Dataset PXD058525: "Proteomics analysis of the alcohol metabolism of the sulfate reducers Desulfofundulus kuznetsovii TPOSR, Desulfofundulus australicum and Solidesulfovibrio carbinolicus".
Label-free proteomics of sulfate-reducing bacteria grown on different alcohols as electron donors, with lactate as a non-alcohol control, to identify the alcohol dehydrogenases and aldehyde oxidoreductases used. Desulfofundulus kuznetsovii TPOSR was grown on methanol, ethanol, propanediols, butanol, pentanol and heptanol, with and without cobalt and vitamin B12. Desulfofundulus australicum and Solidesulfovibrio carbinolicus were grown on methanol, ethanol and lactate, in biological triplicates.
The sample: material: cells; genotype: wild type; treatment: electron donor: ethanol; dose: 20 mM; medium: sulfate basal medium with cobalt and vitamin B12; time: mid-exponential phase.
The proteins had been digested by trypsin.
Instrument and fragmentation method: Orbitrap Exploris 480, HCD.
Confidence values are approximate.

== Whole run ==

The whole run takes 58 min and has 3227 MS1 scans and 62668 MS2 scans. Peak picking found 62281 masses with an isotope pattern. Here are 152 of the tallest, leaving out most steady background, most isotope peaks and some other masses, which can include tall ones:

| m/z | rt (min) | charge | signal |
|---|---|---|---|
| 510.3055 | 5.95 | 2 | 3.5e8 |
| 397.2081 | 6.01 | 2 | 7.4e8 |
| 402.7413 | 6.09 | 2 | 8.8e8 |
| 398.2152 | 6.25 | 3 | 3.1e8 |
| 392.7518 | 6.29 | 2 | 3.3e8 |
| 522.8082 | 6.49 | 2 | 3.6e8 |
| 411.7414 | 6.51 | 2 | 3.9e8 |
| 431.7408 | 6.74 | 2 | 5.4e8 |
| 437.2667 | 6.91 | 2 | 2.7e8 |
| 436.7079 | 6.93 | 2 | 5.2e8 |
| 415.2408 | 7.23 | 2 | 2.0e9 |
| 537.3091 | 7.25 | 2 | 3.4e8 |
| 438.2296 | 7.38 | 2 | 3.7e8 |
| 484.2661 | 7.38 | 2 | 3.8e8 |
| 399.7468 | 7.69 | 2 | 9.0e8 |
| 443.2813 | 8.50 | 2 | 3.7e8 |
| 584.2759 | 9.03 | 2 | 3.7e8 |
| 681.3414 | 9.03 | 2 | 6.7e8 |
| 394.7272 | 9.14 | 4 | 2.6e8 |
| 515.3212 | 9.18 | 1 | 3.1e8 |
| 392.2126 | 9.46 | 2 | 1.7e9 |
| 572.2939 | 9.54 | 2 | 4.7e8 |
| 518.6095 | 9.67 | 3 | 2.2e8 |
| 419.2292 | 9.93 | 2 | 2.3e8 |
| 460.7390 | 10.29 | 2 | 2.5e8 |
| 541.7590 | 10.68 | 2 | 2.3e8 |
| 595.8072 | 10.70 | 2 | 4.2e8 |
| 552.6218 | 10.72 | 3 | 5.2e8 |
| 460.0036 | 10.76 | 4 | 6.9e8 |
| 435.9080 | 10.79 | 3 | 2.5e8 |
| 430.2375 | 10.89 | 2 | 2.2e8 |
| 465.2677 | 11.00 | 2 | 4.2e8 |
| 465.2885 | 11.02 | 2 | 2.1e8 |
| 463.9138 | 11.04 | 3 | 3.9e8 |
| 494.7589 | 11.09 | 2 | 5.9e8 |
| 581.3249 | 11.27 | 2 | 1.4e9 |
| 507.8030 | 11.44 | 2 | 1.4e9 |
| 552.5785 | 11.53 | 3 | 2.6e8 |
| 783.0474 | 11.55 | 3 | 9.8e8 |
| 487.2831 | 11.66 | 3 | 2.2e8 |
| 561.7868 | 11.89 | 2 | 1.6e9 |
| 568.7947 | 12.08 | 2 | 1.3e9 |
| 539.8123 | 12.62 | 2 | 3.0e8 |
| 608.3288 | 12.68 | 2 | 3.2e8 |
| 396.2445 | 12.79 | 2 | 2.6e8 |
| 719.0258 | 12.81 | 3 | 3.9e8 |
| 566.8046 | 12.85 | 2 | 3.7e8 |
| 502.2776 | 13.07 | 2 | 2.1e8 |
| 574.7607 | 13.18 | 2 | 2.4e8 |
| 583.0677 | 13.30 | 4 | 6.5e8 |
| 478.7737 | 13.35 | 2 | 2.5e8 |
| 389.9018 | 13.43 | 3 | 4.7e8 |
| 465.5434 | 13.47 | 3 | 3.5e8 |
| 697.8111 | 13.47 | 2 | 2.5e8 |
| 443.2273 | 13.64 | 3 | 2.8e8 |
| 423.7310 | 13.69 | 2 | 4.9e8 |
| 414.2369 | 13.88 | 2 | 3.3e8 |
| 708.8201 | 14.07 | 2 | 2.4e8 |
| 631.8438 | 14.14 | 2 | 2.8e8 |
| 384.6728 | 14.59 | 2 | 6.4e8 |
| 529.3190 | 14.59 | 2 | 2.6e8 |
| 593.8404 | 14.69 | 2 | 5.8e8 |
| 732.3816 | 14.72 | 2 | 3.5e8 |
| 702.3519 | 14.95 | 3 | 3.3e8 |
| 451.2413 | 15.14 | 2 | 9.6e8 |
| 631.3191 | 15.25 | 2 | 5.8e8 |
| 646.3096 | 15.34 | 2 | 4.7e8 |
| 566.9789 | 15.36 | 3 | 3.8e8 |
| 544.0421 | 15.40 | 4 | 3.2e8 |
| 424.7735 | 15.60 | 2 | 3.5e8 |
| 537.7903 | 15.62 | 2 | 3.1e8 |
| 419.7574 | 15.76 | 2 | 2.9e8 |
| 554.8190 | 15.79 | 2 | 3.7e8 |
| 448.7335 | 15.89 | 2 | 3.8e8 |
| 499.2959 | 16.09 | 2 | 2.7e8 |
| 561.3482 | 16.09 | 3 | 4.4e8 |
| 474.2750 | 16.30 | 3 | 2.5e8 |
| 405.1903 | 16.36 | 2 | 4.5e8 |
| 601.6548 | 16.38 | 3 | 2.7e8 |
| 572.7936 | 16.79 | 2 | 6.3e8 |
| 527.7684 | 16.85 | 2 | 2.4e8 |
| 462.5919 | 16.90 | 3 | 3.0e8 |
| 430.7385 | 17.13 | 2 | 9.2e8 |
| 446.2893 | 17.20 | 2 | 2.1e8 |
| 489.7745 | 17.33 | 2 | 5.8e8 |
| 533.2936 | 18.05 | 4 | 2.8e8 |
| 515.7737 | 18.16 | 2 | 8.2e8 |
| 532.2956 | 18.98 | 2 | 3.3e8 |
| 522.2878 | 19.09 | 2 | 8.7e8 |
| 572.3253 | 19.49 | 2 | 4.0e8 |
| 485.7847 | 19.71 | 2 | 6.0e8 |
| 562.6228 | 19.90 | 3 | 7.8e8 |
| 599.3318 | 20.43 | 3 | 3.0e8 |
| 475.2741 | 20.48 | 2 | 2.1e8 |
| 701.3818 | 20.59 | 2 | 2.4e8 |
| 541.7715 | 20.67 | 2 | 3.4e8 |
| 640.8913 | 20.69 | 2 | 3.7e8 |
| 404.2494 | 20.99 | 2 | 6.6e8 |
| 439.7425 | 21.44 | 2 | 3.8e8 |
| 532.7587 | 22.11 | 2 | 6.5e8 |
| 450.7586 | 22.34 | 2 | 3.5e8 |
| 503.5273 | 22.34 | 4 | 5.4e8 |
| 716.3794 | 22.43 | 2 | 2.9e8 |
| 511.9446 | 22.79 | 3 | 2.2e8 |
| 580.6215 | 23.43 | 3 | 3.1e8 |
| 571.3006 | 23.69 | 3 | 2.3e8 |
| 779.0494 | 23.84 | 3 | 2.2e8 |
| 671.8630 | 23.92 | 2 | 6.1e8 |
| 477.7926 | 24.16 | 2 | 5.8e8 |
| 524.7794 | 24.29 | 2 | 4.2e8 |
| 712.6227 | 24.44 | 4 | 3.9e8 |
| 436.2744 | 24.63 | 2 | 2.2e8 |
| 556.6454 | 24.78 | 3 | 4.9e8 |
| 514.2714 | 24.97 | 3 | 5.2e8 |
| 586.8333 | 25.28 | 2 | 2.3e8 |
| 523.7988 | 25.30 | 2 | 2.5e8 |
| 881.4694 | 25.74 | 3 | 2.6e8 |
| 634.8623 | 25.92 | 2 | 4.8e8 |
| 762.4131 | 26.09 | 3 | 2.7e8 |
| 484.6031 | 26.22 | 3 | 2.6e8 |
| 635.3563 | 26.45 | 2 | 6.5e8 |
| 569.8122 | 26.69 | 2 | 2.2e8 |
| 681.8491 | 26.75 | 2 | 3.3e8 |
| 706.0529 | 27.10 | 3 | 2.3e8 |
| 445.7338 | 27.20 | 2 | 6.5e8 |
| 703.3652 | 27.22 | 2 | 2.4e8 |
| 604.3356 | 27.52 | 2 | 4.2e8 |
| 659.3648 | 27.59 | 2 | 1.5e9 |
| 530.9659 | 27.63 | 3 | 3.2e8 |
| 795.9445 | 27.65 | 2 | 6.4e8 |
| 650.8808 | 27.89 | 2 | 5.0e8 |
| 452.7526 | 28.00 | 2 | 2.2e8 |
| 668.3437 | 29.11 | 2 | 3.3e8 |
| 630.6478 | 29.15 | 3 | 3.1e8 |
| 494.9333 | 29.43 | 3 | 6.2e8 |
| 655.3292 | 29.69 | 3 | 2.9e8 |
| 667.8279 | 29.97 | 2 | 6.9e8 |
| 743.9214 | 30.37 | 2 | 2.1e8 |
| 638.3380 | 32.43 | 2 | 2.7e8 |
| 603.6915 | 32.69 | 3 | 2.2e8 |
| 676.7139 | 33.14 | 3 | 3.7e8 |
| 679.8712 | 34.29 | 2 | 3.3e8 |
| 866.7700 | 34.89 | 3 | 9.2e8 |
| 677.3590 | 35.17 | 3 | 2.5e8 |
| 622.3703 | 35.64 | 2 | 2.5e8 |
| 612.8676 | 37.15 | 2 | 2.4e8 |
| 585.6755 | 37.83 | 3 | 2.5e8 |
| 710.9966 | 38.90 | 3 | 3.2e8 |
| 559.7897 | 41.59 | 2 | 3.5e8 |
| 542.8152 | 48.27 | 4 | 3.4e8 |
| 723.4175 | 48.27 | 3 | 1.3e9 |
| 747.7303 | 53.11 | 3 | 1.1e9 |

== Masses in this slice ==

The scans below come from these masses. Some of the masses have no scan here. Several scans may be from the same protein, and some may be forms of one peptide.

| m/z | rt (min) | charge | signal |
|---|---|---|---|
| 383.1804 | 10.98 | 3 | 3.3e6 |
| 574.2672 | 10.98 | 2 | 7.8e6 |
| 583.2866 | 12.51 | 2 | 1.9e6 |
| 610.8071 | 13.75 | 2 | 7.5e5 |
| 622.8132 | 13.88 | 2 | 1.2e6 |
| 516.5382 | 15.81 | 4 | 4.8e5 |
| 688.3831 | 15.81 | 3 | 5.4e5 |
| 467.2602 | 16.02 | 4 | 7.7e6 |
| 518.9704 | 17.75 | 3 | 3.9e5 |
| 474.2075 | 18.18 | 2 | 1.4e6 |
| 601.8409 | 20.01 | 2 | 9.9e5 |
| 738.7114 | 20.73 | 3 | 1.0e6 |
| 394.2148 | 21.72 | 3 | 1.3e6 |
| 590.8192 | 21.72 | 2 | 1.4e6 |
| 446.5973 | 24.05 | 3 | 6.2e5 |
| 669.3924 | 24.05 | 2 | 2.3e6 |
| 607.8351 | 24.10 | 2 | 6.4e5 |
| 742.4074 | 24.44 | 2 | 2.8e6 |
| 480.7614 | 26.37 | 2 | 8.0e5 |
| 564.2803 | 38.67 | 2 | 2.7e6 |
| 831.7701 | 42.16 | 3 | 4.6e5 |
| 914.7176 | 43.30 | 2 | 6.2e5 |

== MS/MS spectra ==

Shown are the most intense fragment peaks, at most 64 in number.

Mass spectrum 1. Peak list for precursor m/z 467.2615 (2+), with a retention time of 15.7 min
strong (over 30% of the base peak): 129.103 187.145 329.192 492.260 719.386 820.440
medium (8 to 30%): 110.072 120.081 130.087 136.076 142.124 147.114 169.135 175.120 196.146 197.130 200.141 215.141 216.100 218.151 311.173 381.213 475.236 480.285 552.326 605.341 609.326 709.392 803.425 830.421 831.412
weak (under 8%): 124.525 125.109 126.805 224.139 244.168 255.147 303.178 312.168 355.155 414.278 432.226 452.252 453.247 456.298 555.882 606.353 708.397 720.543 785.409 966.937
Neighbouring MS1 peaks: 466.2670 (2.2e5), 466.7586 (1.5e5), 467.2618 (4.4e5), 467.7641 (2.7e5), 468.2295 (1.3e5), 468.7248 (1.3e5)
Ranked matches:
* LTNIYGPR (0.90)
Protein: NAD-dependent dehydratase (C3Y92_20260, A0A4P6HVQ3, Solidesulfovibrio carbinolicus)
Peak labels:
Imm-Y: 136.08
y1+: 175.12
a2+: 187.15
b2-H2O+: 197.13
b2+: 215.14
internal TN: 216.10
y2-NH3+: 255.15
y5++: 303.18
b3-H2O+: 311.17
y3-NH3+: 312.17
y3+: 329.19
y4-NH3+: 475.24
y4+: 492.26
b5+: 605.34
y6+: 719.39
y7-NH3+: 803.43
y7+: 820.44

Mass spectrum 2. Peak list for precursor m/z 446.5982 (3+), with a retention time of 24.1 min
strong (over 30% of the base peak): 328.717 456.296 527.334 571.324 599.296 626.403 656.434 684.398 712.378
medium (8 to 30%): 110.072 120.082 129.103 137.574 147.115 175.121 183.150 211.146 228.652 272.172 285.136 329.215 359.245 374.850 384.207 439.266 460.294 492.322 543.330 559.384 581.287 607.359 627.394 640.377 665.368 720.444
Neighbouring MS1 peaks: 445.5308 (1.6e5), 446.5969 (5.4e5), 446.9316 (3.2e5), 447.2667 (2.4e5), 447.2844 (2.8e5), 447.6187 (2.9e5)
Ranked matches:
* HFVTNLVAPIAR (0.99)
Protein: Glycosyl transferase (C3Y92_18805, A0A4P6HPY2, Solidesulfovibrio carbinolicus)
Peak labels:
Imm-H: 110.07
Imm-F: 120.08
y1+: 175.12
internal PI-CO: 183.15
internal PI: 211.15
y4++: 228.65
b2+: 285.14
y3+: 359.25
b3+: 384.21
y4-NH3+: 439.27
y4+: 456.30
y5+: 527.33
b5-H2O+: 581.29
b5+: 599.30
y6+: 626.40
b6+: 712.38

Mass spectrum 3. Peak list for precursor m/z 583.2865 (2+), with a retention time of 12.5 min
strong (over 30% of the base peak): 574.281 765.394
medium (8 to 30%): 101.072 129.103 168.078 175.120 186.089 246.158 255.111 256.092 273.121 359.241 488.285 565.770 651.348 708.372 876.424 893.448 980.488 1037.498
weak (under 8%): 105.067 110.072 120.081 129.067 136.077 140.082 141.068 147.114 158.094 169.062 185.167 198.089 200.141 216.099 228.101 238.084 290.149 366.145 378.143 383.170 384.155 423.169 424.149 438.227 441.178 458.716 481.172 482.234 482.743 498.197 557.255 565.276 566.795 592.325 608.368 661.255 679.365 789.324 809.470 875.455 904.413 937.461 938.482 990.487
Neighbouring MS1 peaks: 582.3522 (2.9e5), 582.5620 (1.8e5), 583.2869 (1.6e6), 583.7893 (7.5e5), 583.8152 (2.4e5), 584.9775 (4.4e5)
Ranked matches:
* QGSQGGYELAR (0.99)
Protein: Rrf2 family transcriptional regulator (C3Y92_12985, A0A4P6HPR5, Solidesulfovibrio carbinolicus)
Peak labels:
a1+: 101.07
Imm-Y: 136.08
a2+: 158.09
b2-H2O+: 168.08
b2-NH3+: 169.06
y1+: 175.12
b2+: 186.09
internal SQ-H2O: 198.09
internal SQ: 216.10
y2+: 246.16
b3-H2O+: 255.11
b3-NH3+: 256.09
b3+: 273.12
y3+: 359.24
b4-H2O+: 383.17
b4-NH3+: 384.16
y8-H2O++: 438.23
b5-NH3+: 441.18
y9-NH3++: 482.23
y4+: 488.29
b6-NH3+: 498.20
p-H2O++: 574.28
y5+: 651.35
b7-NH3+: 661.26
y6+: 708.37
y7+: 765.39
b8-H2O+: 789.32
y8-H2O+: 875.46
y8-NH3+: 876.42
y8+: 893.45
y9+: 980.49
y10+: 1037.50

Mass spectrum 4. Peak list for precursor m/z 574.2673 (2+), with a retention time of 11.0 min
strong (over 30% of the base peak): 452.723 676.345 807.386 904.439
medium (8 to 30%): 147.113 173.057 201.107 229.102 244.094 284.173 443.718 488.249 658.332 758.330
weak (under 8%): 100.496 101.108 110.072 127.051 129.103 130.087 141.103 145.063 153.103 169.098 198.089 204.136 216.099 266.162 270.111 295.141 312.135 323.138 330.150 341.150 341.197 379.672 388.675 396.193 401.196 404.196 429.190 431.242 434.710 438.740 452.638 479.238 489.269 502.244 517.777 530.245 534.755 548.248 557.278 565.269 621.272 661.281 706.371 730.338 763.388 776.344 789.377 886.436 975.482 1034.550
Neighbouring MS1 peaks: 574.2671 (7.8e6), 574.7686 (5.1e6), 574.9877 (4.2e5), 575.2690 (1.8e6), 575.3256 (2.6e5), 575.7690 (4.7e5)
Ranked matches:
* GDAPMTSGFHK (0.99)
Protein: Glycosyl transferase (C3Y92_18805, A0A4P6HPY2, Solidesulfovibrio carbinolicus)
Peak labels:
Imm-K: 101.11
Imm-H: 110.07
y1-H2O+: 129.10
y1-NH3+: 130.09
internal AP-CO: 141.10
a2+: 145.06
y1+: 147.11
internal AP: 169.10
b2+: 173.06
internal PM-CO: 201.11
a3+: 216.10
internal PM: 229.10
b3+: 244.09
y2-H2O+: 266.16
y2+: 284.17
b4-H2O+: 323.14
internal PMT: 330.15
b4+: 341.15
y7++: 404.20
internal SGFH: 429.19
y3+: 431.24
y8-H2O++: 443.72
y8++: 452.72
y9-H2O++: 479.24
internal PMTSGF: 621.27
y6-H2O+: 658.33
y6+: 676.35
y7-H2O+: 789.38
y7+: 807.39
y8-H2O+: 886.44
y8+: 904.44
y9+: 975.48

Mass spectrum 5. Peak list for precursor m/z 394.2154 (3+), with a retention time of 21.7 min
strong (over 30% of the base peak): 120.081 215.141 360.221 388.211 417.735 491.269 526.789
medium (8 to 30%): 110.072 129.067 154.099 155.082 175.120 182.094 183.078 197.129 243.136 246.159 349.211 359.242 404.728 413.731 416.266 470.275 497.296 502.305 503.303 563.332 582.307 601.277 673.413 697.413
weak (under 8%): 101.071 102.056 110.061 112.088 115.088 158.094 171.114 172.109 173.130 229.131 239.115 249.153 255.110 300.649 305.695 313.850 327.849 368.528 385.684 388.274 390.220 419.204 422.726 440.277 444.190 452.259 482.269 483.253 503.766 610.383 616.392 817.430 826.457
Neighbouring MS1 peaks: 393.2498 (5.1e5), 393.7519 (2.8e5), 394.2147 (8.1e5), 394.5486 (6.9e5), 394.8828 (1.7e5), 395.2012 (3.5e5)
Ranked matches:
* QAFDRFGLAR (0.99)
Protein: Glycosyl transferase (C3Y92_18805, A0A4P6HPY2, Solidesulfovibrio carbinolicus)
Peak labels:
a1+: 101.07
Imm-R-NH3: 112.09
Imm-F: 120.08
y1-NH3+: 158.09
internal GL: 171.11
a2+: 172.11
y1+: 175.12
b2-H2O+: 182.09
b2-NH3+: 183.08
y2-NH3+: 229.13
y2+: 246.16
b5-H2O++: 300.65
y8+++: 327.85
y3+: 359.24
y6++: 360.22
p-H2O+++: 388.21
y4+: 416.27
y7++: 417.74
internal FDR: 419.20
b4-H2O+: 444.19
y8-H2O++: 482.27
y8++: 491.27
b9++: 503.77
y9++: 526.79
y5+: 563.33
b5-NH3+: 601.28
y7-NH3+: 817.43

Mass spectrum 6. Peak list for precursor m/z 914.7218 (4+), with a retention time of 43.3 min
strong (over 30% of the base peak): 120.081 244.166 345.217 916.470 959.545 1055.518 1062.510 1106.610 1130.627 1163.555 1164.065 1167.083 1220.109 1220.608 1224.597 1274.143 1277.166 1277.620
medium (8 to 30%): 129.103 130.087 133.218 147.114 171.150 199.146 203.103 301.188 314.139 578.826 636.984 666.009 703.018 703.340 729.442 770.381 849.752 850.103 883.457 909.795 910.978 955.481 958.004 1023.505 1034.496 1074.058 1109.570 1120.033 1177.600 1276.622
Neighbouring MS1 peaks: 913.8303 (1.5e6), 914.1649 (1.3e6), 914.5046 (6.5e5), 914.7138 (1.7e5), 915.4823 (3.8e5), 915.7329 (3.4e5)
Ranked matches: unassigned

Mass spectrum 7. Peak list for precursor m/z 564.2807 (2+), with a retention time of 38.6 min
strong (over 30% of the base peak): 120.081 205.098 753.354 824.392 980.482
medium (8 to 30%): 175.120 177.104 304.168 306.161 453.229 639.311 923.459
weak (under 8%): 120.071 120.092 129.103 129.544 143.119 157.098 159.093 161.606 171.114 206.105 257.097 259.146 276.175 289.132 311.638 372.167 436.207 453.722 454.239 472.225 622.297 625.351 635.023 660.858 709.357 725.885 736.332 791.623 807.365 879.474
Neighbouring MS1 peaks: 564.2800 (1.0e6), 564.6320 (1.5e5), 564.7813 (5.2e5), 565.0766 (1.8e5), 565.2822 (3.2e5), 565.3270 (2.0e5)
Ranked matches:
* FGVANWFMR (0.99)
Protein: NAD-dependent dehydratase (C3Y92_20260, A0A4P6HVQ3, Solidesulfovibrio carbinolicus)
Peak labels:
Imm-F: 120.08
internal GV-CO: 129.10
internal VA-CO: 143.12
internal GV: 157.10
Imm-W: 159.09
internal VA: 171.11
y1+: 175.12
a2+: 177.10
b2+: 205.10
a3+: 276.18
y2-NH3+: 289.13
b3+: 304.17
y2+: 306.16
internal ANW: 372.17
y3-NH3+: 436.21
y3+: 453.23
y7-NH3++: 453.72
b5-NH3+: 472.23
y4+: 639.31
y5-NH3+: 736.33
y5+: 753.35
y6-NH3+: 807.37
y6+: 824.39
y7+: 923.46
y8+: 980.48

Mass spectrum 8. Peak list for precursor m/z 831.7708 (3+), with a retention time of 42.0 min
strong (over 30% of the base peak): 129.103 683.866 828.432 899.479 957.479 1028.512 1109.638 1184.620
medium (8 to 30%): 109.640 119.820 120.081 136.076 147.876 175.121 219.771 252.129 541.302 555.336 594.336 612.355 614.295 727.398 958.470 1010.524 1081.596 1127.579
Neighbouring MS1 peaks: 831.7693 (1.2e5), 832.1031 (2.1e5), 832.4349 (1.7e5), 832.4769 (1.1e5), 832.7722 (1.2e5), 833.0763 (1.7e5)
Ranked matches:
* VTGWRPTTPLAEGVAETLEFYR (0.90)
Protein: NAD-dependent dehydratase (C3Y92_20260, A0A4P6HVQ3, Solidesulfovibrio carbinolicus)
Peak labels:
Imm-F: 120.08
Imm-Y: 136.08
y1+: 175.12
y4+: 614.30
b13++: 683.87
y6+: 828.43
b8+: 899.48
y7+: 957.48
y8+: 1028.51
y9+: 1127.58
y10+: 1184.62

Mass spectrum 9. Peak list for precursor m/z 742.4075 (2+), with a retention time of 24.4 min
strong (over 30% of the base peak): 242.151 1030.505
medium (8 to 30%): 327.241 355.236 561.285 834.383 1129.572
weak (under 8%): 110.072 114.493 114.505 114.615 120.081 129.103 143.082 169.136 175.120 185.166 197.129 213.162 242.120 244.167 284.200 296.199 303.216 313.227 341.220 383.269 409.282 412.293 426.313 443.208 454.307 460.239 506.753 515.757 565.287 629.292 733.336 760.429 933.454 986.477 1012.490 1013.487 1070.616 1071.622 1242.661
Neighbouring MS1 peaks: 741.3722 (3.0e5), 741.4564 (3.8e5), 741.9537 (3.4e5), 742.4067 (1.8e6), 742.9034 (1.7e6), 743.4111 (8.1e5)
Ranked matches:
* AAVIVPVTGDTPGMR (0.99)
Protein: Glycosyl transferase (C3Y92_18805, A0A4P6HPY2, Solidesulfovibrio carbinolicus)
Peak labels:
b2+: 143.08
internal VP-CO: 169.14
y1+: 175.12
internal VI-CO: 185.17
internal VP: 197.13
internal VI: 213.16
b3+: 242.15
internal AVI: 284.20
internal VPV: 296.20
a4+: 327.24
b4+: 355.24
internal AVIV: 383.27
internal VIVP: 409.28
a5+: 426.31
y4-NH3+: 443.21
b5+: 454.31
y4+: 460.24
y10-H2O++: 506.75
y10++: 515.76
y5+: 561.29
y11++: 565.29
y7+: 733.34
y8+: 834.38
y9+: 933.45
y10-H2O+: 1012.49
y10-NH3+: 1013.49
y10+: 1030.51
y11+: 1129.57
y12+: 1242.66

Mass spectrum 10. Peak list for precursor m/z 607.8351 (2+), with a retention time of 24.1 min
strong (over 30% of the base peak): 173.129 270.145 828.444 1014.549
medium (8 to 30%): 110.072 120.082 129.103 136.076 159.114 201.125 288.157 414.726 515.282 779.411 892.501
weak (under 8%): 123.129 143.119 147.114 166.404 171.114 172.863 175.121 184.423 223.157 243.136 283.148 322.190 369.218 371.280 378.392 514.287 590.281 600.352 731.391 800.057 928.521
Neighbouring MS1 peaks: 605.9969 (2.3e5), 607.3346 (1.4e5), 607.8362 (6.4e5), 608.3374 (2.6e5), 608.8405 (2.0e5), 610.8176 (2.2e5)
Ranked matches:
* TVSVPMNPITR (0.99)
Protein: Site-specific integrase (C3Y92_05805, A0A4P6HI13, Solidesulfovibrio carbinolicus)
Peak labels:
a2+: 173.13
y1+: 175.12
b2+: 201.13
b3-H2O+: 270.15
b3+: 288.16
b4-H2O+: 369.22
y7++: 414.73
y5+: 600.35
y6+: 731.39
y7+: 828.44
y9+: 1014.55

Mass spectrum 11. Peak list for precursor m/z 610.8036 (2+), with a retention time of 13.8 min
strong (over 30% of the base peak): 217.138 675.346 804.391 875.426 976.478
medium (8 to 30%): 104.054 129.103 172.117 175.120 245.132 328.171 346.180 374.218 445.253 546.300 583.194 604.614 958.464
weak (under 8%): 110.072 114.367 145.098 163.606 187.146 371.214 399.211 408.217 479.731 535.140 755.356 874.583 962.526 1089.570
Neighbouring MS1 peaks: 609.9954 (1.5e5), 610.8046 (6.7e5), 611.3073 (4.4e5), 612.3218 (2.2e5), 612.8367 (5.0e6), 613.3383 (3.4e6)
Ranked matches:
* MLTAEETAGAAR (0.99)
Protein: ATPase (C3Y92_04470, A0A4P6HJA5, Solidesulfovibrio carbinolicus)
Peak labels:
Imm-M: 104.05
y1+: 175.12
a2+: 217.14
b2+: 245.13
b3-H2O+: 328.17
b3+: 346.18
y4+: 374.22
b4-H2O+: 399.21
y5+: 445.25
y10-H2O++: 479.73
y6+: 546.30
y7+: 675.35
y8+: 804.39
y9+: 875.43
y10-H2O+: 958.46
y10+: 976.48
y11+: 1089.57

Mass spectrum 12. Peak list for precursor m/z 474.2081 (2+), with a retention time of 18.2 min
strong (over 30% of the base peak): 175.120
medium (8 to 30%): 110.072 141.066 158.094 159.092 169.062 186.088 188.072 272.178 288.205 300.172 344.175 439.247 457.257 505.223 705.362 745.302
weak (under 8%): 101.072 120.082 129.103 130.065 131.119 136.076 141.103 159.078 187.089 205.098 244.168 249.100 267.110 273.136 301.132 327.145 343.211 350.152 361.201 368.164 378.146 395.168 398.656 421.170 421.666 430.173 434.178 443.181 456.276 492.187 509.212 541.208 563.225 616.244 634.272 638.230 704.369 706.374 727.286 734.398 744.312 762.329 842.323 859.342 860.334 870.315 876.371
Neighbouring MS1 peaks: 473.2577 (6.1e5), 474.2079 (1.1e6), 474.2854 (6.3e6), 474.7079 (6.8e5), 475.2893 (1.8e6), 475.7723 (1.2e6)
Ranked matches:
* ANQEHYW (0.99)
Protein: NAD-dependent dehydratase (C3Y92_20260, A0A4P6HVQ3, Solidesulfovibrio carbinolicus)
Peak labels:
Imm-Q: 101.07
Imm-H: 110.07
Imm-Y: 136.08
a2+: 158.09
Imm-W: 159.09
b2-NH3+: 169.06
b2+: 186.09
y1-H2O+: 187.09
y1+: 205.10
y2-H2O+: 350.15
y2+: 368.16
internal QEH: 395.17
y6-NH3++: 430.17
y3+: 505.22
internal NQEH: 509.21
b5-NH3+: 563.23
y4+: 634.27
y5-H2O+: 744.31
y5-NH3+: 745.30
y5+: 762.33
y6-NH3+: 859.34
y6+: 876.37

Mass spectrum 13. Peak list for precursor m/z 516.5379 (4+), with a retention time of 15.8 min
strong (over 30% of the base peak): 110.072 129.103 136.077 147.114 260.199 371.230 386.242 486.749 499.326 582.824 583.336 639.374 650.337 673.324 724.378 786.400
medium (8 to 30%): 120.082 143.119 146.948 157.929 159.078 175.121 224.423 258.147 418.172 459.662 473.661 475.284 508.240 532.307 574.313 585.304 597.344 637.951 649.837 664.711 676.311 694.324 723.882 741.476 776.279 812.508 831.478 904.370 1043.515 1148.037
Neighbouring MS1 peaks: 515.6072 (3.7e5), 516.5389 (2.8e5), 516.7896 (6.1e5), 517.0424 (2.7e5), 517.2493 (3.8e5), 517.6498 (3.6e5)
Ranked matches:
* ASDKAAELLTNHAGLGKPAAK (0.99)
Protein: Site-specific integrase (C3Y92_05805, A0A4P6HI13, Solidesulfovibrio carbinolicus)
Peak labels:
Imm-H: 110.07
y1-H2O+: 129.10
y1+: 147.11
b2+: 159.08
y8++: 371.23
y4+: 386.24
y10++: 475.28
y11++: 532.31
y12-NH3++: 574.31
y12++: 582.82
y18+++: 597.34
y13++: 639.37
y20+++: 664.71
b7+: 673.32
y8+: 741.48
b8+: 786.40
y9+: 812.51
y17++: 831.48

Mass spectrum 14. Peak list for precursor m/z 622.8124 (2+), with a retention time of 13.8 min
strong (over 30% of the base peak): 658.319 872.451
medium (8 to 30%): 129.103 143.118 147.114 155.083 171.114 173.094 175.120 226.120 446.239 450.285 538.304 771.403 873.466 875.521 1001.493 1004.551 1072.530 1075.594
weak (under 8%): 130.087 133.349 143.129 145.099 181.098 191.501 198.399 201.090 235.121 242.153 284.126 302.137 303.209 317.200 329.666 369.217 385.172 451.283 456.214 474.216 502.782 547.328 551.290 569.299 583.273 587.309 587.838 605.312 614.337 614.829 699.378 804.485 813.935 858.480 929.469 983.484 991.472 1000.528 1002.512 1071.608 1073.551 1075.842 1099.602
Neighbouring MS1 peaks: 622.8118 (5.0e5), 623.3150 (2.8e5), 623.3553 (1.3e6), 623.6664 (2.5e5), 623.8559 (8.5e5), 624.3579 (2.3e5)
Ranked matches:
* ATAETLPDEAAR (0.99)
Protein: (Fe-S)-binding protein (C3Y92_06685, A0A4P6HIP3, Solidesulfovibrio carbinolicus)
Peak labels:
a2+: 145.10
b2-H2O+: 155.08
b2+: 173.09
y1+: 175.12
internal AE: 201.09
b3-H2O+: 226.12
internal TAE-H2O: 284.13
internal TAE: 302.14
y3+: 317.20
y6++: 329.67
y4+: 446.24
b5-H2O+: 456.21
b5+: 474.22
b6-H2O+: 569.30
b6+: 587.31
y6+: 658.32
y7+: 771.40
y8+: 872.45
y9-H2O+: 983.48
y9+: 1001.49
y10+: 1072.53
Probable co-eluting peptide: AVAEATRPFGVK, 2+, precursor 623.36. Ions: y1+ 147.11, b2+ 171.11, b3+ 242.15, y5+ 547.33, b7+ 699.38, b10+ 1000.53, y10+ 1075.59, b11+ 1099.60

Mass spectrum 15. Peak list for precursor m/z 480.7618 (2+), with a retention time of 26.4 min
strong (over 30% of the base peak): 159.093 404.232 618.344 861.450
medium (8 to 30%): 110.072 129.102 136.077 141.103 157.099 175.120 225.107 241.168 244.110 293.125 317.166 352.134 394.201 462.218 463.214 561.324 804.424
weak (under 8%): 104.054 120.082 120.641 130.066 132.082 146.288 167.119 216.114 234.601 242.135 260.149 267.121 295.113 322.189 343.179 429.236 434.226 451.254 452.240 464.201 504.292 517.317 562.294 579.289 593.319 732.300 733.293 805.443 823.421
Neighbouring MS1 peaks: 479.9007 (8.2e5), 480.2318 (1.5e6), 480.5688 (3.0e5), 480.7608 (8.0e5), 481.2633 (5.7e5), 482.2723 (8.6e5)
Ranked matches:
* VGWGGVVMR (0.99)
Protein: Glycosyl transferase (C3Y92_18805, A0A4P6HPY2, Solidesulfovibrio carbinolicus)
Peak labels:
Imm-M: 104.05
a2+: 129.10
b2+: 157.10
Imm-W: 159.09
y1+: 175.12
internal GW-CO: 216.11
internal GW: 244.11
b3+: 343.18
y7-NH3++: 394.20
y5+: 561.32
y6+: 618.34
y7+: 804.42
y8+: 861.45

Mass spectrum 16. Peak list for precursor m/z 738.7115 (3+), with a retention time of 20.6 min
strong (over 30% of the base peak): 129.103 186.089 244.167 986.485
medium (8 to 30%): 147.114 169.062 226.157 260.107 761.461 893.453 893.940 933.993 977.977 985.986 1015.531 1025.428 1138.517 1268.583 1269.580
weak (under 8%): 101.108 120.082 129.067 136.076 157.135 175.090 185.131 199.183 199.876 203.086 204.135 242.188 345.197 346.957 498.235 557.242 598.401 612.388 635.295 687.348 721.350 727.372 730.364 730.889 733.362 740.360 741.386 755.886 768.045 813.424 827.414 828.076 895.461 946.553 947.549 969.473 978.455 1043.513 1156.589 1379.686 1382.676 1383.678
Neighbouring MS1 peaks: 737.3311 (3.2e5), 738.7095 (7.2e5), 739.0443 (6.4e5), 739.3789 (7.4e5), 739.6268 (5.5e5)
Ranked matches:
* GQYGSVLKLPADEDERPDPK (0.90)
Protein: NAD-dependent dehydratase (C3Y92_20260, A0A4P6HVQ3, Solidesulfovibrio carbinolicus)
Peak labels:
Imm-K: 101.11
y1-H2O+: 129.10
Imm-Y: 136.08
y1+: 147.11
b2-NH3+: 169.06
b2+: 186.09
y2-H2O+: 226.16
y2+: 244.17
internal DERP: 498.24
b7-H2O+: 687.35
b18++: 985.99
y11+: 1268.58
y11+ isotope: 1269.58

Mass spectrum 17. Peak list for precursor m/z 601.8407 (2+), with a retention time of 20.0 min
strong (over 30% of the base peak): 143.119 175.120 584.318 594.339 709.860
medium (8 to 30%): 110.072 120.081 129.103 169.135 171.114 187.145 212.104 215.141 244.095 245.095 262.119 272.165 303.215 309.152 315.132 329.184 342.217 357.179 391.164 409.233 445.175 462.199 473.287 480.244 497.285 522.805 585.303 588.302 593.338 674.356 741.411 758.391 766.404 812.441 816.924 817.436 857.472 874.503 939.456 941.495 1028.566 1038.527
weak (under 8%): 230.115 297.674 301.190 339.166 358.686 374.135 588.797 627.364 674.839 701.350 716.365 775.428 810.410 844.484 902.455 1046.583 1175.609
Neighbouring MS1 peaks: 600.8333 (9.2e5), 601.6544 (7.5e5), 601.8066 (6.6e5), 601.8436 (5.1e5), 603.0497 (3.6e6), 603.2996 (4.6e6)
Ranked matches:
* GTAVVMEALRR (0.90)
Protein: NAD-dependent dehydratase (C3Y92_20260, A0A4P6HVQ3, Solidesulfovibrio carbinolicus)
Peak labels:
y1+: 175.12
b3-H2O+: 212.10
b3+: 230.12
a4+: 301.19
b4+: 329.18
y9++: 522.81
y5-NH3+: 627.36
y6+: 775.43
y7-NH3+: 857.47
y7+: 874.50
b10+: 1028.57
Probable co-eluting peptide: GITIATAHVEYQTDKR, 3+, precursor 601.65. Ions: b2+ 171.11, b3+ 272.17, y2+ 303.22, y6+ 810.41, y7+ 939.46, y8+ 1038.53

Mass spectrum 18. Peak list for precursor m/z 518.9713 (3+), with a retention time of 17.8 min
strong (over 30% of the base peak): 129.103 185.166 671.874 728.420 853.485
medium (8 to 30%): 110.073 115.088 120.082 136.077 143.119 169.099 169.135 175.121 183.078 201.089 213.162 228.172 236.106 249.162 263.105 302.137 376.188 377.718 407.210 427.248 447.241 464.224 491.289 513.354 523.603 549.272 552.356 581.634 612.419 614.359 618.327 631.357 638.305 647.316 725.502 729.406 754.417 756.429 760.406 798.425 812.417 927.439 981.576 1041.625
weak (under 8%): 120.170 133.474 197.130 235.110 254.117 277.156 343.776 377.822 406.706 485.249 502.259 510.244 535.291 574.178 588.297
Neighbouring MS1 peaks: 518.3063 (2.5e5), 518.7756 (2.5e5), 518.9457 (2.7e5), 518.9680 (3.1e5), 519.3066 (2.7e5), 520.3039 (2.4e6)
Ranked matches:
* VLDFVKPPKTKPGE (0.99)
Protein: (Fe-S)-binding protein (C3Y92_06685, A0A4P6HIP3, Solidesulfovibrio carbinolicus)
Peak labels:
Imm-F: 120.08
a2+: 185.17
b2+: 213.16
y3+: 302.14
internal LDF: 376.19
y8++: 427.25
y9++: 491.29
internal PPKTK: 552.36
y11++: 614.36
y12++: 671.87
y13++: 728.42
y7+: 756.43
y8+: 853.49
y9+: 981.58

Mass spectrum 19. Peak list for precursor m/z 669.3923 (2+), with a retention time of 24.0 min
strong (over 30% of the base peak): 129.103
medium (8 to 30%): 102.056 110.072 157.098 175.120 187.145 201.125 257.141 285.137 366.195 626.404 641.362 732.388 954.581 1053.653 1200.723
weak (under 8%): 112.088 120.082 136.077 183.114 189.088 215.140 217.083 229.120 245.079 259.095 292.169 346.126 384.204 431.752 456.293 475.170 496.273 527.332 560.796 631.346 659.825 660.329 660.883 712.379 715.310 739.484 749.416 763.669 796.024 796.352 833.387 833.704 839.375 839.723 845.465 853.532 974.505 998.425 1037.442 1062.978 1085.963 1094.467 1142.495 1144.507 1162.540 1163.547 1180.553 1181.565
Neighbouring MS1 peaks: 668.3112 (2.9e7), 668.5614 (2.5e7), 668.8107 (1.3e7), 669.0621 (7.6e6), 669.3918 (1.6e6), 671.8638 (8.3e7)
Same neutral mass as scan 2, at another charge and at about the same time. The peaks in common include that scan's b2+, b3+, b6+, y1+, y4+, y5+ and y6+.
Ranked matches:
* HFVTNLVAPIAR (0.99)
Protein: Glycosyl transferase (C3Y92_18805, A0A4P6HPY2, Solidesulfovibrio carbinolicus)
Peak labels:
Imm-H: 110.07
Imm-R-NH3: 112.09
Imm-F: 120.08
y1+: 175.12
a2+: 257.14
b2+: 285.14
b3-H2O+: 366.20
b3+: 384.20
y4+: 456.29
y5+: 527.33
y6+: 626.40
p-NH3++: 660.88
b6+: 712.38
y7+: 739.48
y8+: 853.53
y9+: 954.58
y10+: 1053.65
y11+: 1200.72

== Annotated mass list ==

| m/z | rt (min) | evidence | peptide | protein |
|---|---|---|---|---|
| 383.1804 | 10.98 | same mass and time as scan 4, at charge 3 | GDAPMTSGFHK | Glycosyl transferase (A0A4P6HPY2) |
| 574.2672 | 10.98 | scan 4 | GDAPMTSGFHK | Glycosyl transferase (A0A4P6HPY2) |
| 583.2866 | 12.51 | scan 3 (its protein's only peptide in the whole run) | QGSQGGYELAR | Rrf2 family transcriptional regulator (A0A4P6HPR5) (rests on one peptide) |
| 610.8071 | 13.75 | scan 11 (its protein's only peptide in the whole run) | MLTAEETAGAAR | ATPase (A0A4P6HJA5) (rests on one peptide) |
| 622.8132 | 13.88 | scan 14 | ATAETLPDEAAR | (Fe-S)-binding protein (A0A4P6HIP3) |
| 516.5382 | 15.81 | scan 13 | ASDKAAELLTNHAGLGKPAAK | Site-specific integrase (A0A4P6HI13) |
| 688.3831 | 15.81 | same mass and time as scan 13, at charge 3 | ASDKAAELLTNHAGLGKPAAK | Site-specific integrase (A0A4P6HI13) |
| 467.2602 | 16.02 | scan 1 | LTNIYGPR | NAD-dependent dehydratase (A0A4P6HVQ3) |
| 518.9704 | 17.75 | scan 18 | VLDFVKPPKTKPGE | (Fe-S)-binding protein (A0A4P6HIP3) |
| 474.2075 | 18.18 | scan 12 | ANQEHYW | NAD-dependent dehydratase (A0A4P6HVQ3) |
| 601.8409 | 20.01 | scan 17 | GTAVVMEALRR | NAD-dependent dehydratase (A0A4P6HVQ3) |
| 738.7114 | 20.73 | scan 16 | GQYGSVLKLPADEDERPDPK | NAD-dependent dehydratase (A0A4P6HVQ3) |
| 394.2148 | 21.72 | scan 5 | QAFDRFGLAR | Glycosyl transferase (A0A4P6HPY2) |
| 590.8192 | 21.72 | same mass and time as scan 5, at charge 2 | QAFDRFGLAR | Glycosyl transferase (A0A4P6HPY2) |
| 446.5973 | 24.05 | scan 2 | HFVTNLVAPIAR | Glycosyl transferase (A0A4P6HPY2) |
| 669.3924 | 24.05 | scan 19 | HFVTNLVAPIAR | Glycosyl transferase (A0A4P6HPY2) |
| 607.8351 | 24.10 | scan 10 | TVSVPMNPITR | Site-specific integrase (A0A4P6HI13) |
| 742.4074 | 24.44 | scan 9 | AAVIVPVTGDTPGMR | Glycosyl transferase (A0A4P6HPY2) |
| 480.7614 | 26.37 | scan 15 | VGWGGVVMR | Glycosyl transferase (A0A4P6HPY2) |
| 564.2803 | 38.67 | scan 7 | FGVANWFMR | NAD-dependent dehydratase (A0A4P6HVQ3) |
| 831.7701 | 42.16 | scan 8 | VTGWRPTTPLAEGVAETLEFYR | NAD-dependent dehydratase (A0A4P6HVQ3) |
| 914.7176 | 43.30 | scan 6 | unlabelled | - |

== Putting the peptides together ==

- Scans 1, 7, 8, 12, 16 and 17: 6 peptides of NAD-dependent dehydratase (C3Y92_20260, A0A4P6HVQ3, Solidesulfovibrio carbinolicus). These scans cover residues 116-126, 140-159, 189-196, 204-212 and 309-337 of its 337 residues.
- Scans 2, 4, 5, 9, 15 and 19: 5 peptides of Glycosyl transferase (C3Y92_18805, A0A4P6HPY2, Solidesulfovibrio carbinolicus). These scans cover residues 43-57, 141-163, 205-214 and 373-381 of its 385 residues.
- Scans 10 and 13: 2 peptides of Site-specific integrase (C3Y92_05805, A0A4P6HI13, Solidesulfovibrio carbinolicus). These scans cover residues 258-268 and 367-387 of its 398 residues.
- Scans 14 and 18: 2 peptides of (Fe-S)-binding protein (C3Y92_06685, A0A4P6HIP3, Solidesulfovibrio carbinolicus). These scans cover residues 139-150 and 156-169 of its 169 residues.